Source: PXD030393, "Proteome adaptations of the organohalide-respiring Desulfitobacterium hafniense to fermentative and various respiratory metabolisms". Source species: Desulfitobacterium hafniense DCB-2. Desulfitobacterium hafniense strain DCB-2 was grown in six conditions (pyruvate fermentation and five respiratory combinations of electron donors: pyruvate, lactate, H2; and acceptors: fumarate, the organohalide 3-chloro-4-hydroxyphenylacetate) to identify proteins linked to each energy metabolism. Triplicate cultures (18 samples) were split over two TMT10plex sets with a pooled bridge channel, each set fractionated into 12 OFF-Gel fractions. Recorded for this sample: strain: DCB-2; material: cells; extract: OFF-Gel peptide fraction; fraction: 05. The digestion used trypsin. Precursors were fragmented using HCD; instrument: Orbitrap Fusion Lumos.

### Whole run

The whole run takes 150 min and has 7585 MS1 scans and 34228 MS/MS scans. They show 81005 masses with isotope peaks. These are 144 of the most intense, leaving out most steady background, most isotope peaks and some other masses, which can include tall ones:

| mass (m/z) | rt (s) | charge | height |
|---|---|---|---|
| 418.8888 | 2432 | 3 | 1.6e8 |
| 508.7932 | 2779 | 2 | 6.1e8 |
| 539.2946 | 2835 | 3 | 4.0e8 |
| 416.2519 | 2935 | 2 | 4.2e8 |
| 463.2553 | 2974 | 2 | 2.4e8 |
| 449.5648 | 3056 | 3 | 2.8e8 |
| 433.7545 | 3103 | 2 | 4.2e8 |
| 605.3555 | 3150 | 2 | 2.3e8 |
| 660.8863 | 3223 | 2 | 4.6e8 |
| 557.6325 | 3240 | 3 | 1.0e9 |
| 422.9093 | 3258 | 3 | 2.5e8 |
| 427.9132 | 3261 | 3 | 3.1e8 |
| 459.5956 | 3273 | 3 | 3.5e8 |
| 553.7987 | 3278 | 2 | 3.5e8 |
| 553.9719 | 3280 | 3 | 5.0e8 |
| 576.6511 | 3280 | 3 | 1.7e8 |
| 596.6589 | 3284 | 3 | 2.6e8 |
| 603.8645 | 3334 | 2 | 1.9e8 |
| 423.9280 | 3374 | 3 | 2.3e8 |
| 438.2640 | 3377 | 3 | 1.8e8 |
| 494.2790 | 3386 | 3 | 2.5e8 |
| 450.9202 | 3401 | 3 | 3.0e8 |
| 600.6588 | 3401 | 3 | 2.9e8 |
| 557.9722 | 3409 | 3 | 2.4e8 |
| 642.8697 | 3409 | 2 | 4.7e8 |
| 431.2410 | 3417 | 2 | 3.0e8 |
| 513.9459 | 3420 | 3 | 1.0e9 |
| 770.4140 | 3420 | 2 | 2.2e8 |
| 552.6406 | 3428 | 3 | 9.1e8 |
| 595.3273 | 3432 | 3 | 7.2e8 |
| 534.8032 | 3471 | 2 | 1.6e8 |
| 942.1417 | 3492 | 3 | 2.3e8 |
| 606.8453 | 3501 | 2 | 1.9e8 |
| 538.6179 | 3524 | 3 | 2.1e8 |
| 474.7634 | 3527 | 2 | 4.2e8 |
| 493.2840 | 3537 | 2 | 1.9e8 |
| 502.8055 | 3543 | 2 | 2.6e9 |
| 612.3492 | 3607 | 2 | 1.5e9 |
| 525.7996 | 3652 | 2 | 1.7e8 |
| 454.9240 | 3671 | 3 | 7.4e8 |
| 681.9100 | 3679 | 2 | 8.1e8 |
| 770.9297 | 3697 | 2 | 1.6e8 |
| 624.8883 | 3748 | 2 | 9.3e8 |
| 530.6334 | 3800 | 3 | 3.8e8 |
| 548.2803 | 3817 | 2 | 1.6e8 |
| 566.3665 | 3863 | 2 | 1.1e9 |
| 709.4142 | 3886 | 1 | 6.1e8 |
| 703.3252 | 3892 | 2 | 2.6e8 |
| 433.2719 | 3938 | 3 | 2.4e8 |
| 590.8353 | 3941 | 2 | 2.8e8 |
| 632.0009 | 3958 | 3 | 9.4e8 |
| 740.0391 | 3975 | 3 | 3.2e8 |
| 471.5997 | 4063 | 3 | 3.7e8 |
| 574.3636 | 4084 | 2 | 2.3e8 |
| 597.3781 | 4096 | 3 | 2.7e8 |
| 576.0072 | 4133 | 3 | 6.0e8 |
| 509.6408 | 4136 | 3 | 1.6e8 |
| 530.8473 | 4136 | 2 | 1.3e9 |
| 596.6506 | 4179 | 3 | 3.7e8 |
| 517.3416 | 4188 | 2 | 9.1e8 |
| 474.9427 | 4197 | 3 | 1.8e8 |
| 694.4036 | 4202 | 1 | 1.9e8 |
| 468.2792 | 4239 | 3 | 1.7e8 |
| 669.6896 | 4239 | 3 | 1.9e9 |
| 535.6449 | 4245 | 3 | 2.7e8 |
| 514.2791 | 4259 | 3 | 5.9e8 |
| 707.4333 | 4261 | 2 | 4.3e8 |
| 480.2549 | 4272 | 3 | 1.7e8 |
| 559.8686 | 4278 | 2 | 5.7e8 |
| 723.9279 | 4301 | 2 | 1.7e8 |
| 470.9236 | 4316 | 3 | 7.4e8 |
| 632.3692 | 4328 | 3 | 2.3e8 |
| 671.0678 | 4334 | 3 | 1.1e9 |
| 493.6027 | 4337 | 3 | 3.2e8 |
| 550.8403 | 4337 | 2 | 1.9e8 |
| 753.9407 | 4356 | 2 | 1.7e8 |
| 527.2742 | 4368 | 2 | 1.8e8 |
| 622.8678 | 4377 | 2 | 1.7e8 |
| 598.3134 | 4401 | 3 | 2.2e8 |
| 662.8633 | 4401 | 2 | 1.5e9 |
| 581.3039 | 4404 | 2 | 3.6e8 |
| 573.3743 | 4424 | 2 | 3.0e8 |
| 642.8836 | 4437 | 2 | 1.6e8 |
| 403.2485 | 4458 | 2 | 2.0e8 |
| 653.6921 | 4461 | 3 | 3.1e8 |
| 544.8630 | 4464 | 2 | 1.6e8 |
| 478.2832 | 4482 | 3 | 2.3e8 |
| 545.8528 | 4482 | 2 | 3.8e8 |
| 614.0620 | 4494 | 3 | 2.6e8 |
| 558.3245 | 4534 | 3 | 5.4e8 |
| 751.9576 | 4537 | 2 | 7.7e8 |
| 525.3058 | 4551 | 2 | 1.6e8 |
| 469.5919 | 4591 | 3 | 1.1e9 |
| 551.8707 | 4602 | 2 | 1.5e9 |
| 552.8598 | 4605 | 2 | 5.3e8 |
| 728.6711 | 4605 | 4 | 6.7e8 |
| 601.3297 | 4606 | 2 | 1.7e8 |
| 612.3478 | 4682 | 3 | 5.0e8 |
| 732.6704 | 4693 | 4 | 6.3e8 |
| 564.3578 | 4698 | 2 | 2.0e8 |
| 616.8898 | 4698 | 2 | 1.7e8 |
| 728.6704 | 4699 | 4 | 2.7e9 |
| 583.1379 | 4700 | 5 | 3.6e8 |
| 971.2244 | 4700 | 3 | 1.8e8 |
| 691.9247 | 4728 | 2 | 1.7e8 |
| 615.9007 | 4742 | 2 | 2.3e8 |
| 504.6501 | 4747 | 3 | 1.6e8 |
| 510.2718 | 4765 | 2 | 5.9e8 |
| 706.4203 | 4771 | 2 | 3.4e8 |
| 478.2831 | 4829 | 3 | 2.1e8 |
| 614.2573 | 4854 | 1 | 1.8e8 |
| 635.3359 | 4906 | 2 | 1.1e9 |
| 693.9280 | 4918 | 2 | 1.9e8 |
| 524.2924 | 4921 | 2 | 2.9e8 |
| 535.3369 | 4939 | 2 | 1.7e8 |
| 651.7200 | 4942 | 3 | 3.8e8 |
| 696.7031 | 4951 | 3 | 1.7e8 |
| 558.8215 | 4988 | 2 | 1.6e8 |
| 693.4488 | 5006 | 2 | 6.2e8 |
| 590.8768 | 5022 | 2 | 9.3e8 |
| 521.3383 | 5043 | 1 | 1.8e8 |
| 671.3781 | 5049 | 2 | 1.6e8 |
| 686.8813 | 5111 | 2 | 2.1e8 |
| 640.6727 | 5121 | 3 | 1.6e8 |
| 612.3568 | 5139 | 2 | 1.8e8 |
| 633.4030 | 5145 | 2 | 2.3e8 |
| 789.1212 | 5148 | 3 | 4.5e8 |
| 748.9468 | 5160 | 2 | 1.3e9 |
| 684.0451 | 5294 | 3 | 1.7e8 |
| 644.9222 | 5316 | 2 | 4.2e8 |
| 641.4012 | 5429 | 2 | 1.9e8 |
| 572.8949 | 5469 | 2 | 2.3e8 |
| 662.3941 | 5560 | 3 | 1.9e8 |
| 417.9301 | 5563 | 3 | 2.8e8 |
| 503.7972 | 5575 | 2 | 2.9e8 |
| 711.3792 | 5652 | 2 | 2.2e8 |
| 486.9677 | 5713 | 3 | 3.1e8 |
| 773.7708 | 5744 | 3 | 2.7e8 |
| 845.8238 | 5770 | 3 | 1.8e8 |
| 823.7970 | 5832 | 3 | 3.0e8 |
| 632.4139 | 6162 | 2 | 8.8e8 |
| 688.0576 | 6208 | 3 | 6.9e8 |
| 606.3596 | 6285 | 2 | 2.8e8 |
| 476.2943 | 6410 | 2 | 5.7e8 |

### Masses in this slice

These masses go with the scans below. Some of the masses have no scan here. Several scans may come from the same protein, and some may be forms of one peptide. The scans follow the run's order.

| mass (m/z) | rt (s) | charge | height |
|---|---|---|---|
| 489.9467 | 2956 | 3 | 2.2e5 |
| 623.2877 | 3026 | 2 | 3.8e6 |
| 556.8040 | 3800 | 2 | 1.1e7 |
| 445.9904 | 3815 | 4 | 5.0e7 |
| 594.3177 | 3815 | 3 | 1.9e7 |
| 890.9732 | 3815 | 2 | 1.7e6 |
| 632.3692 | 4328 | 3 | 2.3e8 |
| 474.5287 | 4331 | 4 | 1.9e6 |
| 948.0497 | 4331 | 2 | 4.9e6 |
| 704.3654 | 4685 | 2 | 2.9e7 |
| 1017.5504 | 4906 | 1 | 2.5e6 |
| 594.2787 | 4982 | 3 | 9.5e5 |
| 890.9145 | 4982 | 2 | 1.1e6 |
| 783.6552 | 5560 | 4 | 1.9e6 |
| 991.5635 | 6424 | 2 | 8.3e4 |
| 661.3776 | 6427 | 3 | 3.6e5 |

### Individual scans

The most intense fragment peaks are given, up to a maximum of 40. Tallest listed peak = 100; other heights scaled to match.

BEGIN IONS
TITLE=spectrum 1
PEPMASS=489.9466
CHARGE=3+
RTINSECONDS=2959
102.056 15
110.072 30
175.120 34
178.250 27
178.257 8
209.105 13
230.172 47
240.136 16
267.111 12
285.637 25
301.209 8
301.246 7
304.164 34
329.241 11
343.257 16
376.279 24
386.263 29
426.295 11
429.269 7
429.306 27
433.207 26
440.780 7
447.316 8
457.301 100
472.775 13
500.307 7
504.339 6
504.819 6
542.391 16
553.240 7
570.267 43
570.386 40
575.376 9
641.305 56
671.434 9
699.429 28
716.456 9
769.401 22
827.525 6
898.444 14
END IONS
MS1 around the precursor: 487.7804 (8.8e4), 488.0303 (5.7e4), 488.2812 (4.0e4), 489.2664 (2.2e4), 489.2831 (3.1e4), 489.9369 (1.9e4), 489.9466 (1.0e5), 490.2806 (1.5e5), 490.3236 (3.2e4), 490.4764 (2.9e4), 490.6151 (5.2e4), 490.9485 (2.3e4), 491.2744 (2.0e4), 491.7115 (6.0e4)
Sequences that fit:
  VGAIEK(tmt)AHEER - 0.99
Fragment annotation: 102.056 is imm(E) | 110.072 is imm(H) | 175.120 is y1 | 230.172 is intact tag | 285.637 is y4(2+) | 304.164 is y2 | 433.207 is y3 | 440.780 is b7-H2O(2+) | 553.240 is y4-NH3 | 570.267 is y4 | 641.305 is y5 | 671.434 is int AIEK(tmt) | 827.525 is b6

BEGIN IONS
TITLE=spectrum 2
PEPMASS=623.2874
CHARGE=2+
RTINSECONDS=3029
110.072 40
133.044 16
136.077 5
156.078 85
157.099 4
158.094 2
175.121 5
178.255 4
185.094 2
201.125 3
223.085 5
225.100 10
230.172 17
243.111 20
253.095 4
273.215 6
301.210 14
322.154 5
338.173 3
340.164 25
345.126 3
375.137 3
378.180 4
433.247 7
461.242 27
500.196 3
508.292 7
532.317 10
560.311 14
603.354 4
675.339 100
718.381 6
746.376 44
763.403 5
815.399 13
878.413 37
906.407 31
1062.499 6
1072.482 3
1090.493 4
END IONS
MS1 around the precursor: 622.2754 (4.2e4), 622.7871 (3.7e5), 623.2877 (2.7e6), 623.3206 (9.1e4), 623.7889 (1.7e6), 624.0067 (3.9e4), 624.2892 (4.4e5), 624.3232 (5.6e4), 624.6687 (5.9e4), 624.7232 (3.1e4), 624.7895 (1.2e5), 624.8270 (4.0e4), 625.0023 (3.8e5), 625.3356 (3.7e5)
Sequences that fit:
  (tmt)-AC(cam)VDAC(cam)PSH - 0.99
Fragment annotation: 110.072 is imm(H) | 133.044 is imm(C(cam)) | 156.078 is y1 | 157.099 is int PS-CO | 185.094 is int PS | 225.100 is y2-H2O | 230.172 is intact tag | 243.111 is y2 | 273.215 is a1 | 301.210 is b1 | 322.154 is y3-H2O | 340.164 is y3 | 345.126 is int C(cam)PS | 375.137 is int C(cam)VD | 433.247 is a2 | 461.242 is b2 | 500.196 is y4 | 532.317 is a3 | 560.311 is b3 | 675.339 is b4 | 718.381 is a5 | 746.376 is b5 | 878.413 is a6 | 906.407 is b6 | 1062.499 is a8 | 1072.482 is b8-H2O | 1090.493 is b8

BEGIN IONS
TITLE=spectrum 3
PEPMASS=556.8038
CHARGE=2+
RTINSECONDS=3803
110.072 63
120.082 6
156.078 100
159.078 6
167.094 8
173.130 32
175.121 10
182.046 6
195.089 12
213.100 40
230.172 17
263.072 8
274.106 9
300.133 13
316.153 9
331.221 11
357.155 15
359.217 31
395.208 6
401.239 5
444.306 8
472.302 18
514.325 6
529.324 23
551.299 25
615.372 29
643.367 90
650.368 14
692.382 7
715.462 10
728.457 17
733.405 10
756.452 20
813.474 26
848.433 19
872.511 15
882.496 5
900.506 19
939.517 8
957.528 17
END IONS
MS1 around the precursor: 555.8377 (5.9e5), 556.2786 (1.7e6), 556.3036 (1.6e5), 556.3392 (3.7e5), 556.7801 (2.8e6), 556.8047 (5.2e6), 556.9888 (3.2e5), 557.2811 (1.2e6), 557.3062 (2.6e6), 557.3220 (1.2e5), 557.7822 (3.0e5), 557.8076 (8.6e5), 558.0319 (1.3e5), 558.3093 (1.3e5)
Sequences that fit:
  (tmt)-EIGNIGSGH - 0.99
Fragment annotation: 110.072 is imm(H) | 156.078 is y1 | 195.089 is y2-H2O | 213.100 is y2 | 230.172 is intact tag | 300.133 is y3 | 331.221 is a1 | 357.155 is y4 | 359.217 is b1 | 444.306 is a2 | 472.302 is b2 | 529.324 is b3 | 615.372 is a4 | 643.367 is b4 | 728.457 is a5 | 756.452 is b5 | 813.474 is b6 | 872.511 is a7 | 882.496 is b7-H2O | 900.506 is b7 | 939.517 is b8-H2O | 957.528 is b8

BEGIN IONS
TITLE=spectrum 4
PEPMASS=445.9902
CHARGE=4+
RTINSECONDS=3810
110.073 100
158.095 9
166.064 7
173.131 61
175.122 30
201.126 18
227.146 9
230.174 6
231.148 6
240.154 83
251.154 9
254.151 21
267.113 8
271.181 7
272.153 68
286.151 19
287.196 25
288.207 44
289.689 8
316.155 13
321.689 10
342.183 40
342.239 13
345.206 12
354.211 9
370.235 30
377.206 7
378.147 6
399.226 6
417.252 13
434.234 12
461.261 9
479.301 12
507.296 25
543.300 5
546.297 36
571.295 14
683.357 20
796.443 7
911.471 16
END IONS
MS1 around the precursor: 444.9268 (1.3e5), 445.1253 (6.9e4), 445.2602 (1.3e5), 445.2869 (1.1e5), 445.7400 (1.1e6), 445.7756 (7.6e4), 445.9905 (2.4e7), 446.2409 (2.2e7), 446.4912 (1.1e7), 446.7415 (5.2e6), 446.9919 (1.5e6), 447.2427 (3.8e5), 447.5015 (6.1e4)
Sequences that fit:
  (tmt)-GM(ox)HVTVDIHEEIR - 0.99
Fragment annotation: 110.073 is imm(H) | 158.095 is y1-NH3 | 173.131 is int VT-CO | 175.122 is y1 | 201.126 is int VT | 230.174 is intact tag | 251.154 is int IH | 267.113 is int HE | 271.181 is y2-NH3 | 286.151 is b3(2+) | 287.196 is b1 | 288.207 is y2 | 316.155 is int TVD | 342.183 is y5(2+) | 370.235 is b2-CH4SO | 377.206 is b5-H2O(2+) | 417.252 is y3 | 434.234 is b2 | 507.296 is b3-CH4SO | 543.300 is a3 | 546.297 is y4 | 571.295 is b3 | 683.357 is y5 | 796.443 is y6 | 911.471 is y7

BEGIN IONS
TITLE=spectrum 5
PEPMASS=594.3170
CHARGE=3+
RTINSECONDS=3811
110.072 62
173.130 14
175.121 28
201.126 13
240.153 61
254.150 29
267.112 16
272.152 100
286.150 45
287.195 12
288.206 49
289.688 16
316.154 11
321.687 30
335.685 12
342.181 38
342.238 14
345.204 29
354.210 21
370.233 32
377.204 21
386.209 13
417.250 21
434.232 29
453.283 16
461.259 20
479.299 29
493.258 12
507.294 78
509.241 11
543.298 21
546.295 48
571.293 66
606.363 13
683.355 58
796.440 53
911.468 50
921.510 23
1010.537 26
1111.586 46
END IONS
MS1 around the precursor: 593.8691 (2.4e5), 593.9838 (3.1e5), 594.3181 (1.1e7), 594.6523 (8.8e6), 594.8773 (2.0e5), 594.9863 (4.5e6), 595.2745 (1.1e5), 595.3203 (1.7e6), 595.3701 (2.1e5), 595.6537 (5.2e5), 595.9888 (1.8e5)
The same neutral mass as scan 4, in a different charge state and at about the same time. The peaks in common include scan 4's y1, y2, y3, y4, y5, y5(2+), y6 and y7.
Sequences that fit:
  (tmt)-GM(ox)HVTVDIHEEIR - 0.99
Fragment annotation: 110.072 is imm(H) | 173.130 is int VT-CO | 175.121 is y1 | 201.126 is int VT | 267.112 is int HE | 286.150 is b3(2+) | 287.195 is b1 | 288.206 is y2 | 316.154 is int TVD | 335.685 is b4(2+) | 342.181 is y5(2+) | 370.233 is b2-CH4SO | 377.204 is b5-H2O(2+) | 386.209 is b5(2+) | 417.250 is y3 | 434.232 is b2 | 493.258 is b7(2+) | 507.294 is b3-CH4SO | 509.241 is int IHEE | 543.298 is a3 | 546.295 is y4 | 571.293 is b3 | 606.363 is b4-CH4SO | 683.355 is y5 | 796.440 is y6 | 911.468 is y7 | 921.510 is b7-CH4SO | 1010.537 is y8 | 1111.586 is y9

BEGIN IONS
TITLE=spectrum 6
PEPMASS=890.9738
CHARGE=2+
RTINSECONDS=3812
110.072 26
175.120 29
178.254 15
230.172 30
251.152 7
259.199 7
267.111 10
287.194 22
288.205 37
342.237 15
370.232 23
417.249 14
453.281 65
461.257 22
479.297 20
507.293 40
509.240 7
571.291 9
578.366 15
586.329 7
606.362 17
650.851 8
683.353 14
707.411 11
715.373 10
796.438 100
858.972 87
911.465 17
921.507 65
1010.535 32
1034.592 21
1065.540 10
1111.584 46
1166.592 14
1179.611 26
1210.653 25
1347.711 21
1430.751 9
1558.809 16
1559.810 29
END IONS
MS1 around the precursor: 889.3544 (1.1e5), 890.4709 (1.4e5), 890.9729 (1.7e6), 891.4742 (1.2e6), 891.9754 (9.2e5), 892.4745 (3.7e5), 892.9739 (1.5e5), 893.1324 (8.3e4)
The same neutral mass as scan 4, at another charge and at about the same time. The peaks in common include scan 4's b1, b3, y1, y2, y3, y5, y6 and y7.
Sequences that fit:
  (tmt)-GM(ox)HVTVDIHEEIR - 0.99
Fragment annotation: 110.072 is imm(H) | 175.120 is y1 | 230.172 is intact tag | 259.199 is a1 | 287.194 is b1 | 288.205 is y2 | 370.232 is b2-CH4SO | 417.249 is y3 | 507.293 is b3-CH4SO | 509.240 is int IHEE | 571.291 is b3 | 606.362 is b4-CH4SO | 683.353 is y5 | 707.411 is b5-CH4SO | 796.438 is y6 | 858.972 is parent-CH4SO(2+) | 911.465 is y7 | 921.507 is b7-CH4SO | 1010.535 is y8 | 1034.592 is b8-CH4SO | 1111.584 is y9 | 1210.653 is y10 | 1347.711 is y11 | 1430.751 is y12-CH4SO

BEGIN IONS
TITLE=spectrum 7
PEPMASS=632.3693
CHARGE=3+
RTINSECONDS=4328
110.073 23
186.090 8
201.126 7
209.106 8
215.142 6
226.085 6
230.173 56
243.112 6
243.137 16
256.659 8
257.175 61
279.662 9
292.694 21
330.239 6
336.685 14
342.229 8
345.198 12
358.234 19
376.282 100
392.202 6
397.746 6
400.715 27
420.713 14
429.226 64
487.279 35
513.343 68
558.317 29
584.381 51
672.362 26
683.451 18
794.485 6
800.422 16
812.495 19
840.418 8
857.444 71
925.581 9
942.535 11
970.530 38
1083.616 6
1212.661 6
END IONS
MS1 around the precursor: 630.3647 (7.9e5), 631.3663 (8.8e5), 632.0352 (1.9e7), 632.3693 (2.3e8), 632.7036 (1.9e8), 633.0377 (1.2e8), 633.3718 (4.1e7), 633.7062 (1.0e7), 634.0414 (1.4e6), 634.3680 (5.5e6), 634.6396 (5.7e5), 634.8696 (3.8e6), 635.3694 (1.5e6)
Sequences that fit:
  (tmt)-QEANQGLIEVAHK(tmt) - 0.99
Fragment annotation: 110.073 is imm(H) | 186.090 is int AN | 209.106 is int AH | 215.142 is int IE-CO | 230.173 is intact tag | 243.112 is int NQ | 243.137 is int IE | 257.175 is y2(2+) | 292.694 is y3(2+) | 330.239 is a1 | 342.229 is y4(2+) | 358.234 is b1 | 376.282 is y1 | 397.746 is y5-H2O(2+) | 487.279 is b2 | 513.343 is y2 | 558.317 is b3 | 584.381 is y3 | 672.362 is b4 | 683.451 is y4 | 794.485 is y5-H2O | 800.422 is b5 | 812.495 is y5 | 840.418 is b6-NH3 | 857.444 is b6 | 925.581 is y6 | 942.535 is a7 | 970.530 is b7 | 1083.616 is b8 | 1212.661 is b9

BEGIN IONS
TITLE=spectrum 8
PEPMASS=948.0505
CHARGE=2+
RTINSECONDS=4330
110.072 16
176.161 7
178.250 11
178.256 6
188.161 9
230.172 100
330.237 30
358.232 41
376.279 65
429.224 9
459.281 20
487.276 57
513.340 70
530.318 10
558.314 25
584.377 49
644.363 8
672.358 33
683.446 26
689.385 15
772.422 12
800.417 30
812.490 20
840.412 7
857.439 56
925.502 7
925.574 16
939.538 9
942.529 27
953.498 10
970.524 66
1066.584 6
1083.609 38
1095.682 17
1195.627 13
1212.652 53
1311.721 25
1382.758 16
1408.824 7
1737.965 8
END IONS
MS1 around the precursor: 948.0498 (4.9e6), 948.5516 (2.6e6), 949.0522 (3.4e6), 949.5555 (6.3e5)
The same neutral mass as scan 7, at another charge and at about the same time. Shared peaks include scan 7's b8, b9, y1, y2, y3, y4, y5 and y6.
Sequences that fit:
  (tmt)-QEANQGLIEVAHK(tmt) - 0.99
Fragment annotation: 110.072 is imm(H) | 230.172 is intact tag | 330.237 is a1 | 358.232 is b1 | 376.279 is y1 | 459.281 is a2 | 487.276 is b2 | 513.340 is y2 | 530.318 is a3 | 558.314 is b3 | 584.377 is y3 | 644.363 is a4 | 672.358 is b4 | 683.446 is y4 | 772.422 is a5 | 800.417 is b5 | 812.490 is y5 | 840.412 is b6-NH3 | 857.439 is b6 | 925.574 is y6 | 939.538 is parent-NH3(2+) | 942.529 is a7 | 953.498 is b7-NH3 | 970.524 is b7 | 1066.584 is b8-NH3 | 1083.609 is b8 | 1095.682 is y8 | 1195.627 is b9-NH3 | 1212.652 is b9 | 1311.721 is b10 | 1382.758 is b11 | 1408.824 is y11

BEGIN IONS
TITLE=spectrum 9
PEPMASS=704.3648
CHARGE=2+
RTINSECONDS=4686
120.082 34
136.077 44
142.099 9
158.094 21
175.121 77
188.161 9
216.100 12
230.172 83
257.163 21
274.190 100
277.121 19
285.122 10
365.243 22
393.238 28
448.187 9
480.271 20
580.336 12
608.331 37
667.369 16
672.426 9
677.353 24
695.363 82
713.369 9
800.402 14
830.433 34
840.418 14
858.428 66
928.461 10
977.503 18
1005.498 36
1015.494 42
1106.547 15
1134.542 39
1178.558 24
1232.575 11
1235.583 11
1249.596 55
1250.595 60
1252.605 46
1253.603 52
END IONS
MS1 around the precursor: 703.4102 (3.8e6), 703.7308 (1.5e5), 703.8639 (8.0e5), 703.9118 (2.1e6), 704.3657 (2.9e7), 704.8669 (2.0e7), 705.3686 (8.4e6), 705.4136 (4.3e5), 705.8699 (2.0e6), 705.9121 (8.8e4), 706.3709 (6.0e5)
Sequences that fit:
  (tmt)-YSQSYFEVR - 0.99
Fragment annotation: 120.082 is imm(F) | 136.077 is imm(Y) | 158.094 is y1-NH3 | 175.121 is y1 | 216.100 is int SQ | 230.172 is intact tag | 257.163 is y2-NH3 | 274.190 is y2 | 277.121 is int FE | 365.243 is a1 | 393.238 is b1 | 480.271 is b2 | 580.336 is a3 | 608.331 is b3 | 667.369 is a4 | 677.353 is b4-H2O | 695.363 is b4 | 713.369 is y5 | 800.402 is y6 | 830.433 is a5 | 840.418 is b5-H2O | 858.428 is b5 | 928.461 is y7 | 977.503 is a6 | 1005.498 is b6 | 1015.494 is y8 | 1106.547 is a7 | 1134.542 is b7

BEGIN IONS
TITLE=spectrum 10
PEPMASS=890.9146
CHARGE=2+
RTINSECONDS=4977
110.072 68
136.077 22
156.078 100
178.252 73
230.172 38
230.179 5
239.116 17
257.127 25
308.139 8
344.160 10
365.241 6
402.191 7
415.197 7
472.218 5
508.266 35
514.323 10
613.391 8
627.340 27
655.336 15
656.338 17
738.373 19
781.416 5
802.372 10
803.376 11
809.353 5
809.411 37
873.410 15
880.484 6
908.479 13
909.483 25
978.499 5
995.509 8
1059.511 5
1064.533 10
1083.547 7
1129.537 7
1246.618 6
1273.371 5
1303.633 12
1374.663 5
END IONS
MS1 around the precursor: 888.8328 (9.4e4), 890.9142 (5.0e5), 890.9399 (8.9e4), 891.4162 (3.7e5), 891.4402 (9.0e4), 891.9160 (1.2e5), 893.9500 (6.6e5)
Sequences that fit:
  (tmt)-YDFM(ox)AVSSYGASTH - 0.99
Fragment annotation: 110.072 is imm(H) | 136.077 is imm(Y) | 156.078 is y1 | 230.172 is intact tag | 239.116 is y2-H2O | 257.127 is y2 | 344.160 is y3 | 365.241 is a1 | 415.197 is y4 | 472.218 is y5 | 508.266 is b2 | 627.340 is a3 | 655.336 is b3 | 738.373 is b4-CH4SO | 802.372 is b4 | 809.353 is y8 | 809.411 is b5-CH4SO | 873.410 is b5 | 908.479 is b6-CH4SO | 995.509 is b7-CH4SO | 1059.511 is b7

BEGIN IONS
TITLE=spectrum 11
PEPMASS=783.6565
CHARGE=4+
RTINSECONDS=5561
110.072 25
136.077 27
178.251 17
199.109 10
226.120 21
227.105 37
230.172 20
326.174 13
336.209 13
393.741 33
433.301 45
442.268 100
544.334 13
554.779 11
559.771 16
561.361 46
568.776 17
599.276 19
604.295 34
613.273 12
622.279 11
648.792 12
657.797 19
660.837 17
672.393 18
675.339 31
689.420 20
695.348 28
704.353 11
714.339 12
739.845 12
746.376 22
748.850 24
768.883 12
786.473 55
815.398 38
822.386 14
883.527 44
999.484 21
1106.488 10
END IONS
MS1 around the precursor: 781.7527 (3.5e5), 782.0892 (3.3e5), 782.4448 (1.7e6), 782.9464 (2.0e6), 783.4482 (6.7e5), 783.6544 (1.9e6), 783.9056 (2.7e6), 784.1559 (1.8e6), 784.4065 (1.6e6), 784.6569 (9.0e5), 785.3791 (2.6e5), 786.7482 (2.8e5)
Sequences that fit:
  (tmt)-AC(cam)VDAC(cam)P(ox)SHAISFVPEVYPPQQGK(tmt) - 0.35
Fragment annotation: 110.072 is imm(H) | 136.077 is imm(Y) | 199.109 is int PE-CO | 226.120 is int PQ | 227.105 is int PE | 230.172 is intact tag | 326.174 is int VPE | 393.741 is y5(2+) | 433.301 is y2 | 442.268 is y6(2+) | 544.334 is y3-NH3 | 561.361 is y3 | 613.273 is b9-H2O(2+) | 622.279 is b9(2+) | 648.792 is b10-H2O(2+) | 657.797 is b10(2+) | 672.393 is y4-NH3 | 675.339 is b4 | 689.420 is y4 | 714.339 is b11(2+) | 746.376 is b5 | 748.850 is b12-H2O(2+) | 786.473 is y5 | 822.386 is b13-H2O(2+) | 883.527 is y6 | 1106.488 is b8

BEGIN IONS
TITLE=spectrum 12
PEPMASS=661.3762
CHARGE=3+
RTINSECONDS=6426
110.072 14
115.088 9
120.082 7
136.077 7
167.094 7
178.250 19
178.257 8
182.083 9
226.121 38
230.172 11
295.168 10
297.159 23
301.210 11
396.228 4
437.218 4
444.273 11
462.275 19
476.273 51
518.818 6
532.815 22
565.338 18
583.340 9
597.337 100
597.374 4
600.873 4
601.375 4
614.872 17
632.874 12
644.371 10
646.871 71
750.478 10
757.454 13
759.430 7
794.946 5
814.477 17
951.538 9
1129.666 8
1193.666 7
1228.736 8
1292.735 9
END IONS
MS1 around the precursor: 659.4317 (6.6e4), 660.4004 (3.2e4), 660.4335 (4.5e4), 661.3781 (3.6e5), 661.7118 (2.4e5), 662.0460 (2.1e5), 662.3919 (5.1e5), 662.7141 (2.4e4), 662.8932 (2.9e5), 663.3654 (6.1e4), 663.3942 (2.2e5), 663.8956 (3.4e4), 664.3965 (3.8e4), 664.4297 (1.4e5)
Sequences that fit:
  (tmt)-APM(ox)VIGHLEVPQAVIY - 0.95
  (tmt)-AP(ox)MVIGHLEVPQAVIY - 0.05
Fragment annotation for the leading candidate: 110.072 is imm(H) | 136.077 is imm(Y) | 182.083 is y1 | 226.121 is int PQ | 230.172 is intact tag | 295.168 is y2 | 297.159 is int PQA | 301.210 is b1 | 396.228 is int VPQA | 437.218 is int GHLE | 476.273 is b7(2+) | 532.815 is b8(2+) | 597.337 is b9(2+) | 644.371 is b4 | 646.871 is b10(2+) | 750.478 is b6-CH4SO | 757.454 is b5 | 759.430 is b12(2+) | 794.946 is b13(2+) | 814.477 is b6 | 951.538 is b7 | 1129.666 is b9-CH4SO | 1193.666 is b9 | 1228.736 is b10-CH4SO | 1292.735 is b10

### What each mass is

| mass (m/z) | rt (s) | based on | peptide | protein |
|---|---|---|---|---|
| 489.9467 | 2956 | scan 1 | VGAIEK(tmt)AHEER | Rubrerythrin (B8FSQ7) |
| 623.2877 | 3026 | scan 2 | (tmt)-AC(cam)VDAC(cam)PSH | Rubrerythrin (B8FSQ7) |
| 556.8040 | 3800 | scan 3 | (tmt)-EIGNIGSGH | CheC, inhibitor of MCP methylation (B8FTP7) |
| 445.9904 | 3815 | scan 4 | (tmt)-GM(ox)HVTVDIHEEIR | Cobalamin (Vitamin B12) biosynthesis CbiX protein (B8G240) |
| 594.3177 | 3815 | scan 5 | (tmt)-GM(ox)HVTVDIHEEIR | Cobalamin (Vitamin B12) biosynthesis CbiX protein (B8G240) |
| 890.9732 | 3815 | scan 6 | (tmt)-GM(ox)HVTVDIHEEIR | Cobalamin (Vitamin B12) biosynthesis CbiX protein (B8G240) |
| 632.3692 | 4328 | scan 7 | (tmt)-QEANQGLIEVAHK(tmt) | Cobalamin (Vitamin B12) biosynthesis CbiX protein (B8G240) |
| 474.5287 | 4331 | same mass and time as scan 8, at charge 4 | (tmt)-QEANQGLIEVAHK(tmt) | Cobalamin (Vitamin B12) biosynthesis CbiX protein (B8G240) |
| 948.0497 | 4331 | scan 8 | (tmt)-QEANQGLIEVAHK(tmt) | Cobalamin (Vitamin B12) biosynthesis CbiX protein (B8G240) |
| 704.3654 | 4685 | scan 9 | (tmt)-YSQSYFEVR | Rubrerythrin (B8FSQ7) |
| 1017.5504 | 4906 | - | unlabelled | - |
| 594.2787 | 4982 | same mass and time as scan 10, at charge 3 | (tmt)-YDFM(ox)AVSSYGASTH | Hypoxanthine phosphoribosyltransferase (B8FNW6) |
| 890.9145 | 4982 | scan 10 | (tmt)-YDFM(ox)AVSSYGASTH | Hypoxanthine phosphoribosyltransferase (B8FNW6) |
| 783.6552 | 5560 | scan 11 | (tmt)-AC(cam)VDAC(cam)P(ox)SHAISFVPEVYPPQQGK(tmt) (only a guess) | Rubrerythrin (B8FSQ7), if the peptide is right |
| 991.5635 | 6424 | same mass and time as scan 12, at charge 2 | (tmt)-APM(ox)VIGHLEVPQAVIY (site uncertain) | CheC, inhibitor of MCP methylation (B8FTP7) |
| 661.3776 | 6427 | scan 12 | (tmt)-APM(ox)VIGHLEVPQAVIY (site uncertain) | CheC, inhibitor of MCP methylation (B8FTP7) |

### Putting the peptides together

- Scans 1, 2 and 9: 3 peptides of Rubrerythrin (Dhaf_2235, B8FSQ7). These scans cover residues 43-51, 325-335 and 380-388 of its 392 residues. Scan 11 may belong here too.
- Scans 3 and 12: 2 peptides of CheC, inhibitor of MCP methylation (Dhaf_4130, B8FTP7). These scans cover residues 13-21 and 49-64 of its 198 residues.
- Scans 4, 5, 6, 7 and 8: 2 peptides of Cobalamin (Vitamin B12) biosynthesis CbiX protein (Dhaf_1302, B8G240). These scans cover residues 15-27 and 73-85 of its 122 residues.